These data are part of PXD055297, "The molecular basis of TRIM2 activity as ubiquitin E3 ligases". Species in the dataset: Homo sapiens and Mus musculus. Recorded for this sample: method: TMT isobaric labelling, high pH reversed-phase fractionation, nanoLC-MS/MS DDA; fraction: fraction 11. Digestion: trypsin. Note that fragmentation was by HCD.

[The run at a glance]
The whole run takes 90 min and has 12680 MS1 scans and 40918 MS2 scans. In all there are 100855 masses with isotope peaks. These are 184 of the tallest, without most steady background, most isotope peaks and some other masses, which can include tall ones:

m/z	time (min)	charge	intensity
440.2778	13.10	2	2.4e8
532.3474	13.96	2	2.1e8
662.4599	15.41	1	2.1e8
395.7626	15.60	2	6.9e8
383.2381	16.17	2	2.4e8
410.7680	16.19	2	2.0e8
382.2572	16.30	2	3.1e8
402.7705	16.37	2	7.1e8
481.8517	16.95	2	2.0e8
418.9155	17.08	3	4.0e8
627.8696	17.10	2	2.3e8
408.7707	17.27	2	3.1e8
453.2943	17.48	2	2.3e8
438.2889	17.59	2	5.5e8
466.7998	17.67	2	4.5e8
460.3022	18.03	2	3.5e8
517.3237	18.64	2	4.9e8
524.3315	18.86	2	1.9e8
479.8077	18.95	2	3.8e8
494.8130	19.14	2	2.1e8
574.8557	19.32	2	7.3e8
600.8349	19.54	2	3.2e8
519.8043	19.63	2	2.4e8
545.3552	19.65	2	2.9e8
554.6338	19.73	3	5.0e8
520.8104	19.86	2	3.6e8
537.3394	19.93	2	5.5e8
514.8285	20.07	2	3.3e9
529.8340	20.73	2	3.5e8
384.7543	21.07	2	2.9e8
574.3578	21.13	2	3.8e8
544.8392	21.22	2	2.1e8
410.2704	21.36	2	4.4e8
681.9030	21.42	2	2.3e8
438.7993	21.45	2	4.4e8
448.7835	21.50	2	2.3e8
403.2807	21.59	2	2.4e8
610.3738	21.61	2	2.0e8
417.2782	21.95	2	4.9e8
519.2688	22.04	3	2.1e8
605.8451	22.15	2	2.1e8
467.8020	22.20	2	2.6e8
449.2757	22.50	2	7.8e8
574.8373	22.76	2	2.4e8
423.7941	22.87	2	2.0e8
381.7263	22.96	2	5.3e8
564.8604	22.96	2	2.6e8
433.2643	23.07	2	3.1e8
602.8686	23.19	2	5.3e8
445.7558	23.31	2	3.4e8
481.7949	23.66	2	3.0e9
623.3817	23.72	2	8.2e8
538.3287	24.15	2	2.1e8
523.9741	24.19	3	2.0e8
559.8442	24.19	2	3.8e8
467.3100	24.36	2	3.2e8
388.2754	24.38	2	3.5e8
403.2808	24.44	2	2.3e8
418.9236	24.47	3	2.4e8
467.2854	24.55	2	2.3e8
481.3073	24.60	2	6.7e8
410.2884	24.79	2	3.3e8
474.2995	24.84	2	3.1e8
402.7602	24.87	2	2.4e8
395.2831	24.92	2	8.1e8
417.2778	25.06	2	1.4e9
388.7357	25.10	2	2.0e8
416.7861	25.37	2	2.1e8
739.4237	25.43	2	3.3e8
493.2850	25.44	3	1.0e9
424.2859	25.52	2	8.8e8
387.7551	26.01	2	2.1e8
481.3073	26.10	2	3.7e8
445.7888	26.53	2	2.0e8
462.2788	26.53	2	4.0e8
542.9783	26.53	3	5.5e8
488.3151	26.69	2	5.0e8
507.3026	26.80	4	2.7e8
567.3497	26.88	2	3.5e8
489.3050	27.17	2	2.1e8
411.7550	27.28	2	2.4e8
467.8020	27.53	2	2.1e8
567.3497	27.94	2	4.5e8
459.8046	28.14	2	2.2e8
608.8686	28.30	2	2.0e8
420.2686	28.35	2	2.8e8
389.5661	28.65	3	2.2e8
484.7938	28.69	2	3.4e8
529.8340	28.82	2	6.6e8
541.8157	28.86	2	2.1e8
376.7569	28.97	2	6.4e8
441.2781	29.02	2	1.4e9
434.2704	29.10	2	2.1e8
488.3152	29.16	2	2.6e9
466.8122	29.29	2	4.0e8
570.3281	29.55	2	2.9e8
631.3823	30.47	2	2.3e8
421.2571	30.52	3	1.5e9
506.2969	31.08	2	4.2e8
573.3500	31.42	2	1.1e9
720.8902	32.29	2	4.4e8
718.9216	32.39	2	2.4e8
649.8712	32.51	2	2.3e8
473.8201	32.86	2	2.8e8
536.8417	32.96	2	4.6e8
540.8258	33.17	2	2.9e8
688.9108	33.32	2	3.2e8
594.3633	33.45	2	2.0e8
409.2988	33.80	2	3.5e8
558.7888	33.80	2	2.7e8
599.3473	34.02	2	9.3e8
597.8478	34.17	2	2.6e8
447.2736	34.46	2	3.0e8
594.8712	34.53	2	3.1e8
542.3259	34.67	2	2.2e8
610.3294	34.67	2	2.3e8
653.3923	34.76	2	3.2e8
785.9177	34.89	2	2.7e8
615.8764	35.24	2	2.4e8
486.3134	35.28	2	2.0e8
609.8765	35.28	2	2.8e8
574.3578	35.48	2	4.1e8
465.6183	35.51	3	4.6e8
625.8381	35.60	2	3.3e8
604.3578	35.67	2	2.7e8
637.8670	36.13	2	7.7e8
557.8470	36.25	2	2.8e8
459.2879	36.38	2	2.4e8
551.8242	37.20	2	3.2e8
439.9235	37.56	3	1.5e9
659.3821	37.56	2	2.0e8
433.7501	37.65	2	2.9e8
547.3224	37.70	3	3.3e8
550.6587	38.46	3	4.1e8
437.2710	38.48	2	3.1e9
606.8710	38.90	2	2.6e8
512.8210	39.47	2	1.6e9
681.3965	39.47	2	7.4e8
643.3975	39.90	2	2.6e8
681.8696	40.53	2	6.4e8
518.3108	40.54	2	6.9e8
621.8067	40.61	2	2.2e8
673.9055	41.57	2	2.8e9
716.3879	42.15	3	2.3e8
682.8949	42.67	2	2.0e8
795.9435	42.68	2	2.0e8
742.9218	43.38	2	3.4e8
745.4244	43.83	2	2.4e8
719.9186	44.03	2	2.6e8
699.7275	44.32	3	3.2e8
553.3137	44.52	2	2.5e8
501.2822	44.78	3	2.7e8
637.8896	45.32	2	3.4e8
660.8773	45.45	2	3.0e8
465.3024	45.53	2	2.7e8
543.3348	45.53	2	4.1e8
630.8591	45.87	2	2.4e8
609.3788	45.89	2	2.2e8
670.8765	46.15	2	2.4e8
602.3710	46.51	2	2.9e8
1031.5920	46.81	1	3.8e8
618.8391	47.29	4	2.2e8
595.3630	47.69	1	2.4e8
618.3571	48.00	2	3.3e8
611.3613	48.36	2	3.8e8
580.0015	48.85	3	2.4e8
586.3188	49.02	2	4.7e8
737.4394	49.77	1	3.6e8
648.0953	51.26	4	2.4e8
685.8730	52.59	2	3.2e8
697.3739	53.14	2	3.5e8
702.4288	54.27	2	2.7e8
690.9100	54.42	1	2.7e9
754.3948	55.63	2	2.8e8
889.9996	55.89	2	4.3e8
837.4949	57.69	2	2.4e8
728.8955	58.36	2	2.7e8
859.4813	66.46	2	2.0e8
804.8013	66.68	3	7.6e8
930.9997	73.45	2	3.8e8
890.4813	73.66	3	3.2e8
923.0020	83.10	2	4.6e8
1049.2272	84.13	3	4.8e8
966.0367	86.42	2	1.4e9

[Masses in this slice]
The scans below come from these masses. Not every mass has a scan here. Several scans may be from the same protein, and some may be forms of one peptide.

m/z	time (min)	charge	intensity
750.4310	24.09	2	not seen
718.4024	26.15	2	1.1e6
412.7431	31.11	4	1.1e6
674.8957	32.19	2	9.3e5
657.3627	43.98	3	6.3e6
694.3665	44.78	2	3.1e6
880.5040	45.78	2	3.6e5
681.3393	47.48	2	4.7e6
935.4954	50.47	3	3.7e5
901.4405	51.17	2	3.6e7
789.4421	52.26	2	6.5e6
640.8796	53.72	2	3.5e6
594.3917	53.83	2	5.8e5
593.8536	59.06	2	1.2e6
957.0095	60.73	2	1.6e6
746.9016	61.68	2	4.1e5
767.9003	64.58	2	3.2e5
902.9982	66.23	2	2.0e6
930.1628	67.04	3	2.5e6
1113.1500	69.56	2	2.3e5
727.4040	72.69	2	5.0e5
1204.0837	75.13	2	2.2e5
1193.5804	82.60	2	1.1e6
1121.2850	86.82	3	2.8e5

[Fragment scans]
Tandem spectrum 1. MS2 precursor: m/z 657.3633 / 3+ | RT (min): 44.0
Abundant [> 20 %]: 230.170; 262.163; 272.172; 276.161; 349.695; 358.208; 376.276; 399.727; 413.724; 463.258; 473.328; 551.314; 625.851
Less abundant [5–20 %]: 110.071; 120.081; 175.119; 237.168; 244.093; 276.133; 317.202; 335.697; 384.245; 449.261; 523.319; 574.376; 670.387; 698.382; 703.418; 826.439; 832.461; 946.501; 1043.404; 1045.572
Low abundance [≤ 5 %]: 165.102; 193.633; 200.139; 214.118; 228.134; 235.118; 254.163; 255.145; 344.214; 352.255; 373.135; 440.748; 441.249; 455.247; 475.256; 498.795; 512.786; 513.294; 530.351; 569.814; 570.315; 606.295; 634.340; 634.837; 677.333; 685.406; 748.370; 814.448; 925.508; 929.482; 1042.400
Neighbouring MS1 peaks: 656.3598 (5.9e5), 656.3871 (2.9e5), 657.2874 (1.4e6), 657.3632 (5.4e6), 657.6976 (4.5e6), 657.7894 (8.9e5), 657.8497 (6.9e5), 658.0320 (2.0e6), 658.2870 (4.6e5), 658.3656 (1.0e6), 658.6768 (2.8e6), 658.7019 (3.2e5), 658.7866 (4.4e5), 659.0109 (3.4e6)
Peptide call: [TMT6plex]-SPHFQVVNEETPK[TMT6plex]
Probability: 99%
Lower-ranked matches: -
Marked peaks: 110.071 [imm H], 120.081 [imm F], 200.139 [internal-QV-CO], 214.118 [internal-VN], 228.134 [internal-QV], 230.170 [cleaved tag], 235.118 [internal-PH], 237.168 [y2++], 244.093 [internal-NE], 276.133 [internal-FQ], 276.161 [b3++], 317.202 [b1], 349.695 [b4++], 373.135 [internal-NEE], 376.276 [y1], 413.724 [b5++], 441.249 [internal-QVVN], 463.258 [b6++], 473.328 [y2], 523.319 [a3], 551.314 [b3], 569.814 [b8++], 574.376 [y3], 634.340 [b9++], 634.837 [b9++ 13C], 670.387 [a4], 685.406 [y4-H2O], 698.382 [b4], 703.418 [y4], 814.448 [y5-H2O], 826.439 [b5], 832.461 [y5], 925.508 [b6], 929.482 [y6-NH3], 946.501 [y6], 1045.572 [y7]

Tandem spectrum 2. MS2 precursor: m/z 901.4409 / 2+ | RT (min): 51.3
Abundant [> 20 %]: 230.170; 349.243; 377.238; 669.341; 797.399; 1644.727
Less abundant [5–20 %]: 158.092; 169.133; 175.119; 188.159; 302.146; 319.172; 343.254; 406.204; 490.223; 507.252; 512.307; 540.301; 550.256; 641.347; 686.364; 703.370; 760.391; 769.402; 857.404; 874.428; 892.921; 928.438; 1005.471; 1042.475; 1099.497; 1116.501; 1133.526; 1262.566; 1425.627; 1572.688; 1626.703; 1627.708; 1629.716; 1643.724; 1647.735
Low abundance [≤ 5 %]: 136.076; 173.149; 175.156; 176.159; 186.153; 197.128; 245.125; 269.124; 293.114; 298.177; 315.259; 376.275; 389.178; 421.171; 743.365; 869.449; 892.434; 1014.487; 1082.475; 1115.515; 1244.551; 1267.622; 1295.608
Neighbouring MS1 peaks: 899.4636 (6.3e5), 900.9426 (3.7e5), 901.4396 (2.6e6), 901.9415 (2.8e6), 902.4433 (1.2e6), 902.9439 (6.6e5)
Peptide call: [TMT6plex]-FYEQMNGPVTSGSR
Probability: 99%
Lower-ranked matches: -
Marked peaks: 136.076 [imm Y], 158.092 [y1-NH3], 169.133 [internal-PV-CO], 175.119 [y1], 197.128 [internal-PV], 230.170 [cleaved tag], 245.125 [y2-NH3], 269.124 [internal-NGP], 293.114 [internal-YE], 302.146 [y3-NH3], 319.172 [y3], 349.243 [a1], 377.238 [b1], 389.178 [y4-NH3], 406.204 [y4], 421.171 [internal-YEQ], 490.223 [y5-NH3], 507.252 [y5], 512.307 [a2], 540.301 [b2], 641.347 [a3], 669.341 [b3], 703.370 [y7], 743.365 [y8-NH3], 760.391 [y8], 769.402 [a4], 797.399 [b4], 857.404 [y9-NH3], 874.428 [y9], 892.434 [precursor-H2O++], 892.921 [precursor-NH3++], 928.438 [b5], 1005.471 [y10], 1014.487 [a6], 1042.475 [b6], 1082.475 [b7-NH3], 1099.497 [b7], 1115.515 [y11-H2O], 1116.501 [y11-NH3], 1133.526 [y11], 1244.551 [y12-H2O], 1262.566 [y12], 1267.622 [a9], 1295.608 [b9], 1425.627 [y13]

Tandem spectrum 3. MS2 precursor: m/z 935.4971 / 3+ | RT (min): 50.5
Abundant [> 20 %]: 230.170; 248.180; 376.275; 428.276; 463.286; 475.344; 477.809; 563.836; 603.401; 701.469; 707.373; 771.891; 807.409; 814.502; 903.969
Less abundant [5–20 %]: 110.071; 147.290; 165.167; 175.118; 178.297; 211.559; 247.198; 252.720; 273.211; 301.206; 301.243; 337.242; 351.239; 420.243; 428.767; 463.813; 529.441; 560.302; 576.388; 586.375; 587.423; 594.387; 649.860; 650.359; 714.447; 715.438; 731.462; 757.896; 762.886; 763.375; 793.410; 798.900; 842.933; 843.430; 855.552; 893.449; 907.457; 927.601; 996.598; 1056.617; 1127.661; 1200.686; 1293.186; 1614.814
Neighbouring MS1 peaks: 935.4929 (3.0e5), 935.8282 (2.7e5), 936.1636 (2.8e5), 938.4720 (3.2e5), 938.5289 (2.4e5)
Peptide call: [TMT6plex]-K[TMT6plex]NPGVGN[Deamidated]GDDEAAELM[Oxidation]QQVK[TMT6plex]
Probability: 98%
Lower-ranked matches: -
Marked peaks: 230.170 [cleaved tag], 351.239 [b2++], 376.275 [y1], 428.276 [b4++], 475.344 [y2], 477.809 [b5++], 563.836 [b7++], 586.375 [y3-NH3], 587.423 [b1], 603.401 [y3], 649.860 [b9++], 650.359 [b9++ 13C], 701.469 [b2], 707.373 [b10++], 731.462 [y4], 762.886 [b11-H2O++], 763.375 [b11-NH3++], 771.891 [b11++], 798.900 [b12-NH3++], 807.409 [b12++], 814.502 [y5-CH4SO], 842.933 [b13++], 843.430 [b13++ 13C], 855.552 [b4], 907.457 [b14++], 1127.661 [y8-CH4SO], 1614.814 [y13-CH4SO]

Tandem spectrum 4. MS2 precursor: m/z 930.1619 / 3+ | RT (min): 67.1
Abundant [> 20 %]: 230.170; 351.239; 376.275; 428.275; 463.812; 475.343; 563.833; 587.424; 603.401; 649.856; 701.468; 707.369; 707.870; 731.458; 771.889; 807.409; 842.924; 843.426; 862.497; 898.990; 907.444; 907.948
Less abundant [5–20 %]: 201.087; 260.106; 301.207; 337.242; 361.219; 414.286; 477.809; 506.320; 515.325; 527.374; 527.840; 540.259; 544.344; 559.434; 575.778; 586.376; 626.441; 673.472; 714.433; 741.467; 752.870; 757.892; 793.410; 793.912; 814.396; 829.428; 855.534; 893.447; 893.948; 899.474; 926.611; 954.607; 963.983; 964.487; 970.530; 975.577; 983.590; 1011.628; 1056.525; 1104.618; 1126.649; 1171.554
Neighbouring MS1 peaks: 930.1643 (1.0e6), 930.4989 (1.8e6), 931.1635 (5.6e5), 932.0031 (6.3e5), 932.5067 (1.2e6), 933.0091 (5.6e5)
Against scan 3, the neutral mass is about 16.01 Da lighter. The peaks in common include that scan's b11++, b12++, b13++, b14++, y1, y2, y3 and y4.
Peptide call: [TMT6plex]-K[TMT6plex]NPGVGN[Deamidated]GDDEAAELMQQVK[TMT6plex]
Probability: 99%
Lower-ranked matches: -
Marked peaks: 201.087 [internal-EA], 230.170 [cleaved tag], 260.106 [internal-MQ], 351.239 [b2++], 376.275 [y1], 428.275 [b4++], 475.343 [y2], 477.809 [b5++], 506.320 [b6++], 559.434 [a1], 563.833 [b7++], 586.376 [y3-NH3], 587.424 [b1], 603.401 [y3], 649.856 [b9++], 673.472 [a2], 701.468 [b2], 707.369 [b10++], 707.870 [b10++ 13C], 714.433 [y4-NH3], 731.458 [y4], 771.889 [b11++], 807.409 [b12++], 842.924 [b13++], 843.426 [b13++ 13C], 855.534 [b4], 862.497 [y5], 907.444 [b14++], 907.948 [b14++ 13C], 926.611 [a5], 954.607 [b5], 963.983 [b15++], 964.487 [b15++ 13C], 975.577 [y6], 1011.628 [b6], 1104.618 [y7], 1126.649 [b7]

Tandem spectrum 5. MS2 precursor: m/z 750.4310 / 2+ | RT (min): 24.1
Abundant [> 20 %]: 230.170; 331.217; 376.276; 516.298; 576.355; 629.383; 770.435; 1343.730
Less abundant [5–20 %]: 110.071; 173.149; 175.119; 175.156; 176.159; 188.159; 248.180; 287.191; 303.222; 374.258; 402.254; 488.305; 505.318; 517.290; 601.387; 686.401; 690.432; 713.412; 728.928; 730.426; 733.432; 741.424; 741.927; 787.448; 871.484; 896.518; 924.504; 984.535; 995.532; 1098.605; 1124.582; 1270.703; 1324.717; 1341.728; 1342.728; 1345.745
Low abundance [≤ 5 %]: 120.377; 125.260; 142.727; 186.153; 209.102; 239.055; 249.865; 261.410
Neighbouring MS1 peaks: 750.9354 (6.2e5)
Peptide call: [TMT6plex]-TANLTGHAEK[TMT6plex]
Probability: 99%
Lower-ranked matches: -
Marked peaks: 110.071 [imm H], 209.102 [internal-HA], 230.170 [cleaved tag], 303.222 [a1], 331.217 [b1], 374.258 [a2], 376.276 [y1], 402.254 [b2], 488.305 [a3], 505.318 [y2], 516.298 [b3], 576.355 [y3], 601.387 [a4], 629.383 [b4], 713.412 [y4], 730.426 [b5], 741.424 [precursor-H2O++], 741.927 [precursor-NH3++], 770.435 [y5], 787.448 [b6], 871.484 [y6], 896.518 [a7], 924.504 [b7], 995.532 [b8], 1098.605 [y8], 1124.582 [b9]

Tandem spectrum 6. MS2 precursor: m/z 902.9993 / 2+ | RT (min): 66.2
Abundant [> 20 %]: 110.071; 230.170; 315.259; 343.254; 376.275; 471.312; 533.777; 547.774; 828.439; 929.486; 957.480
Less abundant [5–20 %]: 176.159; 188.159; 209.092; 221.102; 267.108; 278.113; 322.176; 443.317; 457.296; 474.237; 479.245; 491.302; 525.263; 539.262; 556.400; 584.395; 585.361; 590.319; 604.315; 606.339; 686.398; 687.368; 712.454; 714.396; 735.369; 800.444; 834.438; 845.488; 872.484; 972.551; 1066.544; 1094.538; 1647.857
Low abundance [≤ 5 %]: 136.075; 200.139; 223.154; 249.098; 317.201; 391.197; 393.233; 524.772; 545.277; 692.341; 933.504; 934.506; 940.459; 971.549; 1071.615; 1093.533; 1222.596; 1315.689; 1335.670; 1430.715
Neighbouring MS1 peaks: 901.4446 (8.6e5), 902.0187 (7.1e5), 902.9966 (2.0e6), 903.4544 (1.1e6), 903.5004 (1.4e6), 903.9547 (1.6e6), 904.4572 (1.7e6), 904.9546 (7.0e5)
Peptide call: [TMT6plex]-LQIQC[Carbamidomethyl]VVEDDK[TMT6plex]
Probability: 99%
Lower-ranked matches: -
Marked peaks: 230.170 [cleaved tag], 315.259 [a1], 343.254 [b1], 376.275 [y1], 443.317 [a2], 471.312 [b2], 491.302 [y2], 556.400 [a3], 584.395 [b3], 712.454 [b4], 735.369 [y4], 834.438 [y5], 872.484 [b5], 933.504 [y6], 934.506 [y6 13C], 971.549 [b6], 1093.533 [y7]

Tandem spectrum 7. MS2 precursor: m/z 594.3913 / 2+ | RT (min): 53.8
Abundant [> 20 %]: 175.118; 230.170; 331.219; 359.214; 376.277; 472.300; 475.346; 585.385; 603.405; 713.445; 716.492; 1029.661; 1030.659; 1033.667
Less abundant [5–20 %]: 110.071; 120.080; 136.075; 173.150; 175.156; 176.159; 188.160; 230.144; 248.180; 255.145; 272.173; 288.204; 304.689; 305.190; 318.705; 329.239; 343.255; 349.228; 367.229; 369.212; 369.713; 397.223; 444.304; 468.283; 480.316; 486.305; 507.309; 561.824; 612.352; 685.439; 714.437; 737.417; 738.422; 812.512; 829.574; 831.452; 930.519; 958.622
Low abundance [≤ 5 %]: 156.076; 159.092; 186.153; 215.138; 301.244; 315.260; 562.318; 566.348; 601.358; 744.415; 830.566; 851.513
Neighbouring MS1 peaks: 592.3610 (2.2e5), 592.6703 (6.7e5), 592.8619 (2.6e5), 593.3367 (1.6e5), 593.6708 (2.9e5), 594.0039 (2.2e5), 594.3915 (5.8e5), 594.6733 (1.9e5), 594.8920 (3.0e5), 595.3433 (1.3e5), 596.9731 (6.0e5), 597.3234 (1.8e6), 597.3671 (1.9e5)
Peptide call: [TMT6plex]-EILGAVK[TMT6plex]
Probability: 30%
Lower-ranked matches: [TMT6plex]-ELLGAVK[TMT6plex], probability 30%; something else, probability 40%
I/L variants: identical fragment masses.
Marked peaks (top candidate): 230.170 [cleaved tag], 331.219 [a1], 359.214 [b1], 376.277 [y1], 444.304 [a2], 472.300 [b2], 475.346 [y2], 585.385 [b3], 603.405 [y4], 713.445 [b5], 716.492 [y5], 812.512 [b6], 829.574 [y6]

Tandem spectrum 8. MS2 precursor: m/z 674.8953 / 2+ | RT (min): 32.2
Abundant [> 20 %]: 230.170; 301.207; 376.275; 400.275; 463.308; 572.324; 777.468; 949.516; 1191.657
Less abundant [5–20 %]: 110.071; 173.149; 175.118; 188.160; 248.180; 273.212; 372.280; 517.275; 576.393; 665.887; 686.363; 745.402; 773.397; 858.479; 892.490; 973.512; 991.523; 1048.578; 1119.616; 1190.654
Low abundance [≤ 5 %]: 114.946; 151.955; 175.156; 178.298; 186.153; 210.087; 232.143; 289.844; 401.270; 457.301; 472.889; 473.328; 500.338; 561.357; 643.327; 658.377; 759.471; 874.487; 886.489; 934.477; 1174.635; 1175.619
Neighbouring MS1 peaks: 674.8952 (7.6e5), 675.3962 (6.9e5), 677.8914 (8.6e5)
Peptide call: [TMT6plex]-AVGDGGSISK[TMT6plex]
Probability: 99%
Lower-ranked matches: -
Marked peaks: 230.170 [cleaved tag], 273.212 [a1], 301.207 [b1], 372.280 [a2], 376.275 [y1], 400.275 [b2], 457.301 [b3], 463.308 [y2], 572.324 [b4], 576.393 [y3], 665.887 [precursor-H2O++], 686.363 [b6], 745.402 [a7], 773.397 [b7], 777.468 [y6], 874.487 [y7-H2O], 886.489 [b8], 892.490 [y7], 949.516 [y8], 973.512 [b9], 1048.578 [y9]

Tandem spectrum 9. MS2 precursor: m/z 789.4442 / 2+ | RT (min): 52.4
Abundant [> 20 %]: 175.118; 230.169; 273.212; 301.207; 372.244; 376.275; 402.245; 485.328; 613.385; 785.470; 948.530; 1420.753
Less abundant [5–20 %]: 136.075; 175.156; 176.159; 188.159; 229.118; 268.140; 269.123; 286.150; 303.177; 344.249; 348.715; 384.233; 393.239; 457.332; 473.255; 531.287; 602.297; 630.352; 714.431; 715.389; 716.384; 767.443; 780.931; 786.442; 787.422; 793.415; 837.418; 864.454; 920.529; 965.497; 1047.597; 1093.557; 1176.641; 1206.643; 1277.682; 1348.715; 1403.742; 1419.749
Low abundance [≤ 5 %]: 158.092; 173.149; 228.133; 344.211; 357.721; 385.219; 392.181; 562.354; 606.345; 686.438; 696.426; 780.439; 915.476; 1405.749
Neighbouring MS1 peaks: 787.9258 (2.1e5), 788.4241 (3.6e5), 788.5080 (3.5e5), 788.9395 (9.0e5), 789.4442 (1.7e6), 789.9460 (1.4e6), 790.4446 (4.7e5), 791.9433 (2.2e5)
Peptide call: [TMT6plex]-AALQTAYVEVQR
Probability: 99%
Lower-ranked matches: -
Marked peaks: 136.075 [imm Y], 158.092 [y1-NH3], 175.118 [y1], 228.133 [internal-VQ], 229.118 [internal-VE], 230.169 [cleaved tag], 273.212 [a1], 286.150 [y2-NH3], 301.207 [b1], 303.177 [y2], 344.249 [a2], 372.244 [b2], 384.233 [y3-H2O], 385.219 [y3-NH3], 392.181 [internal-YVE], 402.245 [y3], 457.332 [a3], 485.328 [b3], 531.287 [y4], 613.385 [b4], 630.352 [y5], 686.438 [a5], 696.426 [b5-H2O], 714.431 [b5], 780.439 [precursor-H2O++], 780.931 [precursor-NH3++], 785.470 [b6], 793.415 [y6], 864.454 [y7], 948.530 [b7], 965.497 [y8], 1047.597 [b8], 1093.557 [y9], 1176.641 [b9], 1206.643 [y10], 1277.682 [y11]

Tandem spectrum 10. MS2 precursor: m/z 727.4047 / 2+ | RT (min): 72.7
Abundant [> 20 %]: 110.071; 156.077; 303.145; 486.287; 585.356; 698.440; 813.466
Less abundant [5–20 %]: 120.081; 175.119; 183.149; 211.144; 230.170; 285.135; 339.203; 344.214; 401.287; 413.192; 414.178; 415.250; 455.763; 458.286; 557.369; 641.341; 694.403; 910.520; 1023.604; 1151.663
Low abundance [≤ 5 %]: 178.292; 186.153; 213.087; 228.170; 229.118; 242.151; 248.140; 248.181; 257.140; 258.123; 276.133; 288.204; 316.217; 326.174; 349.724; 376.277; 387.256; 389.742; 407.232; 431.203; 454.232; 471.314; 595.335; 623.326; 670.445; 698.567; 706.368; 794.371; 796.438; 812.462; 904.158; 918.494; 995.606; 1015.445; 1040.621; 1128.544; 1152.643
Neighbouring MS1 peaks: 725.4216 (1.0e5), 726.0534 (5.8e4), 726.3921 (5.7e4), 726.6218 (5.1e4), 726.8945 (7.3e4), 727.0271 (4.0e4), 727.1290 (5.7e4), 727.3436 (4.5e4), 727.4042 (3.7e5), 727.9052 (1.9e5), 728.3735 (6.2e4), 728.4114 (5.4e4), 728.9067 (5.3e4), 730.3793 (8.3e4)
Peptide call: [TMT6plex]-NAAVIDPLQFH
Probability: 99%
Lower-ranked matches: -
Marked peaks: 110.071 [imm H], 120.081 [imm F], 156.077 [y1], 183.149 [internal-PL-CO], 211.144 [internal-PL], 213.087 [internal-DP], 229.118 [internal-ID], 230.170 [cleaved tag], 242.151 [internal-LQ], 248.140 [internal-QF-CO], 276.133 [internal-QF], 285.135 [y2-H2O], 303.145 [y2], 316.217 [a1], 339.203 [internal-PLQ], 344.214 [b1], 387.256 [a2], 413.192 [y3-H2O], 414.178 [y3-NH3], 415.250 [b2], 431.203 [y3], 454.232 [internal-DPLQ], 486.287 [b3], 585.356 [b4], 641.341 [y5], 670.445 [a5], 698.440 [b5], 796.438 [b6-NH3], 813.466 [b6], 910.520 [b7], 995.606 [a8], 1023.604 [b8], 1151.663 [b9]

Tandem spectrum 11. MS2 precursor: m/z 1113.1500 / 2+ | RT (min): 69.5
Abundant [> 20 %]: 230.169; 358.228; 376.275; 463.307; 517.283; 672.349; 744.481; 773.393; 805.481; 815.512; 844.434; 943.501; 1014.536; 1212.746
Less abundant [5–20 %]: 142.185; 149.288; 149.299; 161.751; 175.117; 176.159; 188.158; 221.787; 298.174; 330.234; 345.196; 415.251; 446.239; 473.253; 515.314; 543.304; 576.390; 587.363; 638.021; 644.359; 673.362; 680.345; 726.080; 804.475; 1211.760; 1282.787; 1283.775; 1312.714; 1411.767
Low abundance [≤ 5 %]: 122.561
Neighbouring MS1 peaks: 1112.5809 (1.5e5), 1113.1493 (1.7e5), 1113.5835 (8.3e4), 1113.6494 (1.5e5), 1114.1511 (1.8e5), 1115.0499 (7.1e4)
Peptide call: [TMT6plex]-QGQETAVAPSLVAPALSK[TMT6plex]
Probability: 99%
Lower-ranked matches: -
Marked peaks: 230.169 [cleaved tag], 298.174 [internal-PSL], 330.234 [a1], 358.228 [b1], 376.275 [y1], 415.251 [b2], 463.307 [y2], 515.314 [a3], 543.304 [b3], 576.390 [y3], 644.359 [a4], 672.349 [b4], 744.481 [y5], 773.393 [b5], 815.512 [y6], 844.434 [b6], 943.501 [b7], 1014.536 [b8], 1211.760 [y10], 1282.787 [y11]

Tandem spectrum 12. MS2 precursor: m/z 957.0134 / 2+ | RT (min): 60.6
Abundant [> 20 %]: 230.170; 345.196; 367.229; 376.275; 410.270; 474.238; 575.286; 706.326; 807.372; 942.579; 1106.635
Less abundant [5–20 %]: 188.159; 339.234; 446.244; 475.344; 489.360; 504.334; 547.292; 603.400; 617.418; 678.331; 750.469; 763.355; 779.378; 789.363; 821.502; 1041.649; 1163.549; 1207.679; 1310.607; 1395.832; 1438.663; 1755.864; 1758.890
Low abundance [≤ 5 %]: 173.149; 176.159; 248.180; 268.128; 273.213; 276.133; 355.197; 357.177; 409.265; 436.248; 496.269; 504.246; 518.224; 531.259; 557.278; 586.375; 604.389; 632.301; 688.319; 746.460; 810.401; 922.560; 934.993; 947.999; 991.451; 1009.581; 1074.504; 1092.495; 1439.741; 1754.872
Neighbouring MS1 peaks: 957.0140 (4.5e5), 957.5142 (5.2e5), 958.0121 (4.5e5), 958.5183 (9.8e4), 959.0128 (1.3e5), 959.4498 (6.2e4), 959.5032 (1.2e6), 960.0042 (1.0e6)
Peptide call: [TMT6plex]-DETMTPSTAFQVK[TMT6plex]
Probability: 90%
Lower-ranked matches: -
Marked peaks: 230.170 [cleaved tag], 276.133 [internal-FQ], 345.196 [b1], 357.177 [internal-PSTA], 376.275 [y1], 446.244 [a2], 474.238 [b2], 475.344 [y2], 504.246 [internal-PSTAF], 547.292 [a3], 557.278 [b3-H2O], 575.286 [b3], 586.375 [y3-NH3], 603.400 [y3], 632.301 [internal-PSTAFQ], 678.331 [a4], 688.319 [b4-H2O], 706.326 [b4], 750.469 [y4], 779.378 [a5], 789.363 [b5-H2O], 807.372 [b5], 821.502 [y5], 922.560 [y6], 947.999 [precursor-H2O++], 991.451 [b7], 1009.581 [y7], 1074.504 [b8-H2O], 1092.495 [b8], 1106.635 [y8], 1163.549 [b9], 1207.679 [y9], 1310.607 [b10], 1438.663 [b11]

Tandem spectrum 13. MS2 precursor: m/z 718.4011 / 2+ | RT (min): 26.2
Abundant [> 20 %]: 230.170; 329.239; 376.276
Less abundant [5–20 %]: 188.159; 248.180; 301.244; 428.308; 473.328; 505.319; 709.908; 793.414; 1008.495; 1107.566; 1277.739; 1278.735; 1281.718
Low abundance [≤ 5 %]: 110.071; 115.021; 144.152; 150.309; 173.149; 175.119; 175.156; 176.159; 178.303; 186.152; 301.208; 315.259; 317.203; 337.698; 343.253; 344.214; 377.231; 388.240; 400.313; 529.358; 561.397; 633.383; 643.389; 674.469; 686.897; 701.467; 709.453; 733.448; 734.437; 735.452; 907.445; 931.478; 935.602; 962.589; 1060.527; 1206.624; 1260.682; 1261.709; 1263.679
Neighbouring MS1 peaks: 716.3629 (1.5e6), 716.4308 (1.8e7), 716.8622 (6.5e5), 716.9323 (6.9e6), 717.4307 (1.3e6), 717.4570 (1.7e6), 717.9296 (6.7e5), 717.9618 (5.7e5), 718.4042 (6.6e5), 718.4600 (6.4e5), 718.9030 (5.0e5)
Peptide call: [TMT6plex]-VVTNC[Carbamidomethyl]QEK[TMT6plex]
Probability: 99%
Lower-ranked matches: -
Marked peaks: 230.170 [cleaved tag], 301.244 [a1], 329.239 [b1], 376.276 [y1], 400.313 [a2], 428.308 [b2], 505.319 [y2], 529.358 [b3], 633.383 [y3], 643.389 [b4], 793.414 [y4], 907.445 [y5], 931.478 [b6], 1008.495 [y6], 1060.527 [b7], 1107.566 [y7]

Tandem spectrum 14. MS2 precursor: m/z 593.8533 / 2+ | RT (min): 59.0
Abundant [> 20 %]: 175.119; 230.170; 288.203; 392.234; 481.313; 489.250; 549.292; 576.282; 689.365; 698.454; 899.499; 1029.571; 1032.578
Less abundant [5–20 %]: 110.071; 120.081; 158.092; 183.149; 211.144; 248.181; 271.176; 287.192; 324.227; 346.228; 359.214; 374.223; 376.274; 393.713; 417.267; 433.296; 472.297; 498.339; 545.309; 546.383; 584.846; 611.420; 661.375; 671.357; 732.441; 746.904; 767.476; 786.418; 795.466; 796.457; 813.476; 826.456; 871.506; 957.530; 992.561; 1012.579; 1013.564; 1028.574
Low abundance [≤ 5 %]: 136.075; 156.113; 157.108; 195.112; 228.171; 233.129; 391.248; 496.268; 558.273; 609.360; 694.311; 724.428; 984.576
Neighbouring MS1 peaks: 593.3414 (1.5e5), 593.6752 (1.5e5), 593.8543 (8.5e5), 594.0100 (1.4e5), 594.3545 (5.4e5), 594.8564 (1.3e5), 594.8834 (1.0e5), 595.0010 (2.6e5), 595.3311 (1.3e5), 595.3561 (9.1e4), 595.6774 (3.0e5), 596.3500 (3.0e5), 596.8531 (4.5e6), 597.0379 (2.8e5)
Peptide call: [TMT6plex]-GSN[Deamidated]SLPLLR
Probability: 99%
Lower-ranked matches: -
Marked peaks: 157.108 [y1-H2O], 158.092 [y1-NH3], 175.119 [y1], 183.149 [internal-LP-CO], 211.144 [internal-LP], 230.170 [cleaved tag], 271.176 [y2-NH3], 287.192 [b1], 288.203 [y2], 324.227 [internal-LPL], 346.228 [a2], 374.223 [b2], 481.313 [y4-NH3], 489.250 [b3], 498.339 [y4], 558.273 [b4-H2O], 576.282 [b4], 584.846 [precursor-H2O++], 611.420 [y5], 671.357 [b5-H2O], 689.365 [b5], 698.454 [y6], 786.418 [b6], 795.466 [y7-H2O], 796.457 [y7-NH3], 813.476 [y7], 871.506 [a7], 899.499 [b7], 1012.579 [b8]

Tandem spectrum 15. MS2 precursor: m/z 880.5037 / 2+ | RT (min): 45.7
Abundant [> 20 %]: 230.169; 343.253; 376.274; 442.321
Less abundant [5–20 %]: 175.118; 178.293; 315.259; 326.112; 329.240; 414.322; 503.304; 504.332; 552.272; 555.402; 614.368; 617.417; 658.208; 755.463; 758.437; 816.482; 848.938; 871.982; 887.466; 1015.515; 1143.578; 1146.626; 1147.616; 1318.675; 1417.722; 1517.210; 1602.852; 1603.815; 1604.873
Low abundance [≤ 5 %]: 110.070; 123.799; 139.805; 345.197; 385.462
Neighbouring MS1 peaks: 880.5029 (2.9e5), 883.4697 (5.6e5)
Peptide call: [TMT6plex]-IVGN[Deamidated]GSEQQLQK[TMT6plex]
Probability: 98%
Lower-ranked matches: -
Marked peaks: 230.169 [cleaved tag], 315.259 [a1], 343.253 [b1], 376.274 [y1], 414.322 [a2], 442.321 [b2], 504.332 [y2], 614.368 [b4], 617.417 [y3], 871.982 [precursor-NH3++], 887.466 [b7], 1015.515 [b8], 1143.578 [b9], 1146.626 [y8], 1318.675 [y10]

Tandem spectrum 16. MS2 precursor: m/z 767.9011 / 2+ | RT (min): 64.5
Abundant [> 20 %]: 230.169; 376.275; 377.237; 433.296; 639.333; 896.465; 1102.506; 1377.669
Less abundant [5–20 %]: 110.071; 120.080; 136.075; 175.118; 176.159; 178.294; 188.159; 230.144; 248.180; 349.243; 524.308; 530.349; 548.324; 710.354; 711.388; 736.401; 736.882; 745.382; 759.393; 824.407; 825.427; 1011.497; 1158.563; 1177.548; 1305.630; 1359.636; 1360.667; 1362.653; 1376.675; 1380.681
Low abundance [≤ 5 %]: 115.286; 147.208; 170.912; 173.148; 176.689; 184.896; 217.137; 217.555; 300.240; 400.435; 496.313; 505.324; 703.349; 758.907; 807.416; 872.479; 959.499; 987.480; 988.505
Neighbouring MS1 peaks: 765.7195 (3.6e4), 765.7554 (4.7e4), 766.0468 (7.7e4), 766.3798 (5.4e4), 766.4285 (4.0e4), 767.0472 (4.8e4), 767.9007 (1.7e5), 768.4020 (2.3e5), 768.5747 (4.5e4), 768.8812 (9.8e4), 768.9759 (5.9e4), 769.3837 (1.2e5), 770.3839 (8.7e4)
Peptide call: [TMT6plex]-FFDANYDGK[TMT6plex]
Probability: 99%
Lower-ranked matches: -
Marked peaks: 120.080 [imm F], 136.075 [imm Y], 230.169 [cleaved tag], 349.243 [a1], 376.275 [y1], 377.237 [b1], 433.296 [y2], 496.313 [a2], 524.308 [b2], 548.324 [y3], 639.333 [b3], 711.388 [y4], 759.393 [precursor-NH3++], 807.416 [y5-H2O], 824.407 [b5], 825.427 [y5], 896.465 [y6], 987.480 [b6], 1011.497 [y7], 1102.506 [b7], 1158.563 [y8]

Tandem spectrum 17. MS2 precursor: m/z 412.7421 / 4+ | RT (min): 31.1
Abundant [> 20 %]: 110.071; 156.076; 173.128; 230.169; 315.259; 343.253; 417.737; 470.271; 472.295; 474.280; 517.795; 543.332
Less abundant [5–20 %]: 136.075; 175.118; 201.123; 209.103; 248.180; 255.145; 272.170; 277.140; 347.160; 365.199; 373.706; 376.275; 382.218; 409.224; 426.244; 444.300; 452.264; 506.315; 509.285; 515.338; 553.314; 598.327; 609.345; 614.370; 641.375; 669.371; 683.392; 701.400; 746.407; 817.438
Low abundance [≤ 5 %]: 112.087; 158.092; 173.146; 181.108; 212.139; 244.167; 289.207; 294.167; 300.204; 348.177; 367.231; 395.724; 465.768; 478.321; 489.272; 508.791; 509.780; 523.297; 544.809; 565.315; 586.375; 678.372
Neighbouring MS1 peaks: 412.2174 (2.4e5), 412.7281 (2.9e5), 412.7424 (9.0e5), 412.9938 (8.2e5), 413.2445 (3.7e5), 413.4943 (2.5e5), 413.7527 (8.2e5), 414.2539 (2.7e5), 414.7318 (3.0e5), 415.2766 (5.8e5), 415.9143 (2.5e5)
Peptide call: [TMT6plex]-LEAASLAHRPTPR
Probability: 99%
Lower-ranked matches: -
Marked peaks: 110.071 [imm H], 112.087 [imm R-NH3], 158.092 [y1-NH3], 173.128 [internal-SL-CO], 175.118 [y1], 181.108 [internal-AH-CO], 201.123 [internal-SL], 209.103 [internal-AH], 230.169 [cleaved tag], 255.145 [y6+++], 272.170 [y2], 294.167 [internal-HR], 315.259 [a1], 343.253 [b1], 373.706 [y6-NH3++], 382.218 [y6++], 409.224 [y7-NH3++], 417.737 [y7++], 444.300 [a2], 452.264 [y4-H2O], 465.768 [y8-NH3++], 470.271 [y4], 472.295 [b2], 474.280 [y8++], 508.791 [y9-H2O++], 509.285 [y9-NH3++], 515.338 [a3], 517.795 [y9++], 543.332 [b3], 553.314 [y10++], 586.375 [a4], 609.345 [y5-NH3], 614.370 [b4], 683.392 [b5-H2O], 701.400 [b5], 746.407 [y6-NH3], 817.438 [y7-NH3]

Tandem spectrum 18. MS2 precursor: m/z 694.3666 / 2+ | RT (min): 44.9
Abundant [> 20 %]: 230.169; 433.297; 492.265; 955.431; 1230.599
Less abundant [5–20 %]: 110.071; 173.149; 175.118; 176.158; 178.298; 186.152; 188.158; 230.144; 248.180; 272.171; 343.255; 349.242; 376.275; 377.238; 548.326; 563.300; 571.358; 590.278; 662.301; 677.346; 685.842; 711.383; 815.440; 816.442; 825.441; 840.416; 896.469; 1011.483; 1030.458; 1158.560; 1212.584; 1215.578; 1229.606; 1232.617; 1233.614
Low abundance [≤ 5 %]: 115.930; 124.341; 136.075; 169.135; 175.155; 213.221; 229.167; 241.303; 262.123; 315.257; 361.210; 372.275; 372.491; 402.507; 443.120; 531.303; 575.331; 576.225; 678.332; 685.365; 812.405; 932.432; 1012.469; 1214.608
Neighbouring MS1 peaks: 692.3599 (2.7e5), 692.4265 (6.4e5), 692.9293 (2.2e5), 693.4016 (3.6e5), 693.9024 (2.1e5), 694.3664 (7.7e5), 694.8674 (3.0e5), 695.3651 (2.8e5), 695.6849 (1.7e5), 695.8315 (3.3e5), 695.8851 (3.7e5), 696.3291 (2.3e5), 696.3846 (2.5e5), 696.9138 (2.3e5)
Compared with scan 16, this peptide measures about 147.07 Da lighter. The peaks in common include that scan's b1, y1, y2, y3, y4, y5, y6 and y7. Moved by the same mass: that scan's b3 to 492.265 (b2 here), b5 to 677.346 (b4 here), b6 to 840.416 (b5 here), b7 to 955.431 (b6 here).
Peptide call: [TMT6plex]-FDANYDGK[TMT6plex]
Probability: 99%
Lower-ranked matches: -
Marked peaks: 136.075 [imm Y], 230.169 [cleaved tag], 349.242 [a1], 376.275 [y1], 377.238 [b1], 433.297 [y2], 492.265 [b2], 531.303 [y3-NH3], 548.326 [y3], 563.300 [b3], 677.346 [b4], 685.365 [precursor-H2O++], 685.842 [precursor-NH3++], 711.383 [y4], 825.441 [y5], 840.416 [b5], 896.469 [y6], 955.431 [b6], 1011.483 [y7], 1012.469 [b7]

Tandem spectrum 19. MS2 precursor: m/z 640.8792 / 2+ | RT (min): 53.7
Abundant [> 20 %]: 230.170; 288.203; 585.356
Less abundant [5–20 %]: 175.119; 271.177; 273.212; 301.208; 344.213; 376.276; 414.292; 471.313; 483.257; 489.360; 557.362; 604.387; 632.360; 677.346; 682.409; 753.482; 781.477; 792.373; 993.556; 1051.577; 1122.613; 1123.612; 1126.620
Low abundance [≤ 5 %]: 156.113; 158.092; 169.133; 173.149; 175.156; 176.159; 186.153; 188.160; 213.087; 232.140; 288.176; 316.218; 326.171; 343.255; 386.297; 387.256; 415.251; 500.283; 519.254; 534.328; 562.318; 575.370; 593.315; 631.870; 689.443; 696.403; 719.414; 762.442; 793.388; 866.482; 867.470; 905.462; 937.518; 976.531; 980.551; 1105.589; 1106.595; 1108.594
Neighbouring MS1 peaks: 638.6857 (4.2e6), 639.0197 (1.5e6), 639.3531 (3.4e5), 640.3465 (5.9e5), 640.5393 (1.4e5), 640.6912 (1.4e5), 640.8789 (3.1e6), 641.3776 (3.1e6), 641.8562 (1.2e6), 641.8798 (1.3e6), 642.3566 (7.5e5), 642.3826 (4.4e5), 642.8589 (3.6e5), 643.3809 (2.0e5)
Peptide call: [TMT6plex]-ALGNPVPDIR
Probability: 99%
Lower-ranked matches: -
Marked peaks: 158.092 [y1-NH3], 175.119 [y1], 213.087 [internal-PD], 230.170 [cleaved tag], 271.177 [y2-NH3], 273.212 [a1], 288.203 [y2], 301.208 [b1], 326.171 [internal-PDI], 386.297 [a2], 414.292 [b2], 471.313 [b3], 483.257 [y4-NH3], 500.283 [y4], 557.362 [a4], 585.356 [b4], 631.870 [precursor-H2O++], 682.409 [b5], 696.403 [y6], 753.482 [a6], 781.477 [b6], 867.470 [y8], 976.531 [b8-NH3], 980.551 [y9], 993.556 [b8]

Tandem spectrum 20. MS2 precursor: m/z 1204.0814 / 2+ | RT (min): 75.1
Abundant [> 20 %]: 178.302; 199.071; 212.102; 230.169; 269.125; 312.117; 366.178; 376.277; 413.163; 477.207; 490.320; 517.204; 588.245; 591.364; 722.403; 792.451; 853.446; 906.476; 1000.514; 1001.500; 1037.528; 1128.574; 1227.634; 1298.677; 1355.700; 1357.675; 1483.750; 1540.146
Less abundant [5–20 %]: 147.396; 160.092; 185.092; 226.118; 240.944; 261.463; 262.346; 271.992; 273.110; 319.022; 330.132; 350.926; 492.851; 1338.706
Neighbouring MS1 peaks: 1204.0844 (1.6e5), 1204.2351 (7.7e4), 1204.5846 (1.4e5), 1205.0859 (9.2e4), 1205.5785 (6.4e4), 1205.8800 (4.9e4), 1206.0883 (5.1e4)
Peptide call: [Acetyl]-ADTTPNGPQGAGAVQFMMTNK[TMT6plex]
Probability: 99%
Lower-ranked matches: -
Marked peaks: 212.102 [internal-PN], 226.118 [internal-PQ], 230.169 [cleaved tag], 269.125 [internal-PNG], 312.117 [b3-H2O], 330.132 [b3], 366.178 [internal-PNGP], 376.277 [y1], 413.163 [b4-H2O], 490.320 [y2], 591.364 [y3], 722.403 [y4], 853.446 [y5], 1000.514 [y6], 1128.574 [y7], 1227.634 [y8], 1298.677 [y9], 1355.700 [y10], 1483.750 [y12]

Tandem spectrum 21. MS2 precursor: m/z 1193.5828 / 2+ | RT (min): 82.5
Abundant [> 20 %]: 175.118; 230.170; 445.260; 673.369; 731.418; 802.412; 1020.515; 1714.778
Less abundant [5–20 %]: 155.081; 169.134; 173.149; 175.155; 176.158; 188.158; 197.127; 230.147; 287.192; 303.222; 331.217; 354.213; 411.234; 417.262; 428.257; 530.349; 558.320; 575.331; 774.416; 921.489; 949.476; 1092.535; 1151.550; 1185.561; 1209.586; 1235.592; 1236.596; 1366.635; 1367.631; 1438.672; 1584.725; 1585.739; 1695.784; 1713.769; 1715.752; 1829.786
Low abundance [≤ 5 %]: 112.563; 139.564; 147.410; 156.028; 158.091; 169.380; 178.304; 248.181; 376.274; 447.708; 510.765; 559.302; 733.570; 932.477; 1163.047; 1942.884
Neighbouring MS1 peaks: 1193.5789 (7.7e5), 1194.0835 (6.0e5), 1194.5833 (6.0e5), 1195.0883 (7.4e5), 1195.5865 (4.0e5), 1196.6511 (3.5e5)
Peptide call: [TMT6plex]-TNLDEFAMGSGSTDGVFGPVR
Probability: 99%
Lower-ranked matches: -
Marked peaks: 155.081 [internal-GP], 158.091 [y1-NH3], 169.134 [internal-PV-CO], 175.118 [y1], 197.127 [internal-PV], 230.170 [cleaved tag], 303.222 [a1], 331.217 [b1], 354.213 [y3-NH3], 411.234 [y4-NH3], 417.262 [a2], 428.257 [y4], 445.260 [b2], 530.349 [a3], 575.331 [y5], 673.369 [b4], 731.418 [y7], 774.416 [a5], 802.412 [b5], 921.489 [a6], 949.476 [b6], 1020.515 [b7], 1151.550 [b8], 1235.592 [y13], 1236.596 [y13 13C], 1366.635 [y14], 1367.631 [y14 13C], 1584.725 [y16], 1585.739 [y16 13C], 1695.784 [y17-H2O], 1713.769 [y17], 1714.778 [y17 13C]

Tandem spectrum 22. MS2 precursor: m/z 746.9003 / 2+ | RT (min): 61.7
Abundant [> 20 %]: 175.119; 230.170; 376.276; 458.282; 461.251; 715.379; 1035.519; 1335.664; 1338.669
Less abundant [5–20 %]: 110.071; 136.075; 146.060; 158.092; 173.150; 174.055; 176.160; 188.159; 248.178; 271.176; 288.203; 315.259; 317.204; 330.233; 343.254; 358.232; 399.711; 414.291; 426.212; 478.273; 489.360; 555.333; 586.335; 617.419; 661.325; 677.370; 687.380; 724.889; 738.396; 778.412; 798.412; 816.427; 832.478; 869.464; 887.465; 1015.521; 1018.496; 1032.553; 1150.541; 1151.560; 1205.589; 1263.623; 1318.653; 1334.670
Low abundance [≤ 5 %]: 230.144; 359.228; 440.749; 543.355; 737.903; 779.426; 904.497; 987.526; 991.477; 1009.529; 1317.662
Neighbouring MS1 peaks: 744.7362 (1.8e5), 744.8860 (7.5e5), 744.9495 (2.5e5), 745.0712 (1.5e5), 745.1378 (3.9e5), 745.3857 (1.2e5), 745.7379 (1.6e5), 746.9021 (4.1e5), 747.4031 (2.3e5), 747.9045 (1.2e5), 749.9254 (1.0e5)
Peptide call: [TMT6plex]-LDQETAQW[Trp->Kynurenin]LR
Probability: 90%
Lower-ranked matches: -
Marked peaks: 158.092 [y1-NH3], 175.119 [y1], 230.170 [cleaved tag], 271.176 [y2-NH3], 288.203 [y2], 315.259 [a1], 343.254 [b1], 458.282 [b2], 461.251 [y3-NH3], 478.273 [y3], 586.335 [b3], 677.370 [y5], 687.380 [a4], 715.379 [b4], 737.903 [precursor-H2O++], 738.396 [precursor-NH3++], 778.412 [y6], 798.412 [b5-H2O], 816.427 [b5], 869.464 [b6-H2O], 887.465 [b6], 987.526 [a7], 1015.521 [b7], 1018.496 [y8-NH3], 1035.519 [y8], 1150.541 [y9], 1205.589 [b8]

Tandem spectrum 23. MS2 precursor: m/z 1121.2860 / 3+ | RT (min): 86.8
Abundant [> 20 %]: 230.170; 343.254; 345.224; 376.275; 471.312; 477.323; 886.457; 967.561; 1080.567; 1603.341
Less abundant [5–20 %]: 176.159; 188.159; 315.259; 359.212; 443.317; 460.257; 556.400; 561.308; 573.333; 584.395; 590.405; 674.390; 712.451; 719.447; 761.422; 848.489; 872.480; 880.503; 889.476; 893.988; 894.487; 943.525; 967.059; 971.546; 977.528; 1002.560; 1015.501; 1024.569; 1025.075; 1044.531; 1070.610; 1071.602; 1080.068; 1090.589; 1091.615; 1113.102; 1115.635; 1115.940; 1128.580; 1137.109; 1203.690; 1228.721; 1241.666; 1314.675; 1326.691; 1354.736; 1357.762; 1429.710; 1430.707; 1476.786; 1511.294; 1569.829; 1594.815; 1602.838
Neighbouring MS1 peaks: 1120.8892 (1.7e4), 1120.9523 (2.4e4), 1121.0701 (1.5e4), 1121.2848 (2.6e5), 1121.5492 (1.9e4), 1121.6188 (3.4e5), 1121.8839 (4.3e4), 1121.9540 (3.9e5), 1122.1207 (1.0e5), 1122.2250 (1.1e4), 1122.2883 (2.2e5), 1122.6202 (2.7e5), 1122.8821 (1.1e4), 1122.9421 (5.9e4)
Against scan 6, the neutral mass is about 1556.85 Da heavier. Recurring here: scan 6's b1, b2, b3, b4, b5, b6 and y1.
Peptide call: [TMT6plex]-LQIQC[Carbamidomethyl]VVEDDK[TMT6plex]VGTDLLEEEITK[TMT6plex]
Probability: 99%
Lower-ranked matches: -
Marked peaks: 230.170 [cleaved tag], 315.259 [a1], 343.254 [b1], 376.275 [y1], 443.317 [a2], 471.312 [b2], 477.323 [y2], 556.400 [a3], 584.395 [b3], 590.405 [y3], 712.451 [b4], 719.447 [y4], 848.489 [y5], 872.480 [b5], 893.988 [b11++], 894.487 [b11++ 13C], 943.525 [b12++], 967.059 [y13++], 967.561 [y13++ 13C], 971.546 [b6], 977.528 [y6], 1024.569 [y14++], 1025.075 [y14++ 13C], 1070.610 [b7], 1080.068 [b15++], 1203.690 [y8], 1314.675 [b9], 1429.710 [b10], 1430.707 [b10 13C], 1476.786 [y11]
Likely interfering peptide: [TMT6plex]-ETTISQLLIEPTDLDIGR (2+, m/z 1122.12): 345.224 [y3], 460.257 [b2], 561.308 [b3], 573.333 [y5], 674.390 [b4], 761.422 [b5], 886.457 [y8], 889.476 [b6], 1002.560 [b7], 1015.501 [y9], 1128.580 [y10], 1228.721 [b9], 1241.666 [y11], 1357.762 [b10], 1569.829 [y14]

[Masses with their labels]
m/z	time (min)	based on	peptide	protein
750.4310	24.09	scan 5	[TMT6plex]-TANLTGHAEK[TMT6plex]	Rps6ka5
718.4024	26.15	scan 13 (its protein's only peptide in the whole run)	[TMT6plex]-VVTNC[Carbamidomethyl]QEK[TMT6plex]	Uri1 (rests on one peptide)
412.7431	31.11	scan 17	[TMT6plex]-LEAASLAHRPTPR	Eef1d
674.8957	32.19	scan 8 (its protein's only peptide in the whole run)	[TMT6plex]-AVGDGGSISK[TMT6plex]	Tube1 (rests on one peptide)
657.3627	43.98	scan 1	[TMT6plex]-SPHFQVVNEETPK[TMT6plex]	Rabgap1
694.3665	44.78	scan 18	[TMT6plex]-FDANYDGK[TMT6plex]	Mapre1 (or a close relative)
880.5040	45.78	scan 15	[TMT6plex]-IVGN[Deamidated]GSEQQLQK[TMT6plex]	Rabgap1
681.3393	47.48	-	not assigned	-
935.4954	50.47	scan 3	[TMT6plex]-K[TMT6plex]NPGVGN[Deamidated]GDDEAAELM[Oxidation]QQVK[TMT6plex]	Mapre1
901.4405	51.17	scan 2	[TMT6plex]-FYEQMNGPVTSGSR	Eef1d
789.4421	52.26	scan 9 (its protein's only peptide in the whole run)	[TMT6plex]-AALQTAYVEVQR	Znf106 (rests on one peptide)
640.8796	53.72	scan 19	[TMT6plex]-ALGNPVPDIR	Cntn1
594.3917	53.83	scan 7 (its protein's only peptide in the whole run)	[TMT6plex]-EILGAVK[TMT6plex] (only a guess)	Otoa (or a close relative), if the peptide is right (rests on one peptide)
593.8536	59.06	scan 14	[TMT6plex]-GSN[Deamidated]SLPLLR	Tmem33
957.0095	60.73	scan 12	[TMT6plex]-DETMTPSTAFQVK[TMT6plex]	Cntn1
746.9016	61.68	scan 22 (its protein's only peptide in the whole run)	[TMT6plex]-LDQETAQW[Trp->Kynurenin]LR	Pgm2 (rests on one peptide)
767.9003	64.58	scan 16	[TMT6plex]-FFDANYDGK[TMT6plex]	Mapre1 (or a close relative)
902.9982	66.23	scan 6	[TMT6plex]-LQIQC[Carbamidomethyl]VVEDDK[TMT6plex]	Eef1d (or a close relative)
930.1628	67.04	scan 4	[TMT6plex]-K[TMT6plex]NPGVGN[Deamidated]GDDEAAELMQQVK[TMT6plex]	Mapre1
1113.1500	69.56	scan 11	[TMT6plex]-QGQETAVAPSLVAPALSK[TMT6plex]	Mapre1
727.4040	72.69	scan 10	[TMT6plex]-NAAVIDPLQFH	Rps6ka5
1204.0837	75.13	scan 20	[Acetyl]-ADTTPNGPQGAGAVQFMMTNK[TMT6plex]	Tmem33
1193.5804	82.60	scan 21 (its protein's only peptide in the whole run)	[TMT6plex]-TNLDEFAMGSGSTDGVFGPVR	Qrsl1 (rests on one peptide)
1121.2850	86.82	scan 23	[TMT6plex]-LQIQC[Carbamidomethyl]VVEDDK[TMT6plex]VGTDLLEEEITK[TMT6plex]	Eef1d

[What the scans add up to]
- Scans 1 and 15: 2 peptides of Rab GTPase-activating protein 1 (Rabgap1, A2AWA9). These scans cover residues 51-62 and 384-396 of its 1064 residues.
- Scans 2, 6, 17 and 23: 4 peptides of Elongation factor 1-delta (Eef1d, A0A0R4J1E2). These scans cover residues 354-366, 404-417 and 622-644 of its 660 residues. 1 of the peptides could also come from a close relative.
- Scans 3, 4, 11, 16 and 18: 4 peptides of Microtubule-associated protein RP/EB family member 1 (Mapre1, Q61166). These scans cover residues 114-122, 131-148 and 182-201 of its 268 residues. 2 of the peptides could also come from a close relative.
- Scans 5 and 10: 2 peptides of Ribosomal protein S6 kinase alpha-5 (Rps6ka5, Q8C050). These scans cover residues 33-42 and 386-396 of its 863 residues.
- Scans 12 and 19: 2 peptides of Contactin-1 (Cntn1, P12960). These scans cover residues 265-274 and 773-785 of its 1020 residues.
- Scans 14 and 20: 2 peptides of Transmembrane protein 33 (Tmem33, Q9CR67). These scans cover residues 2-22 and 135-143 of its 247 residues.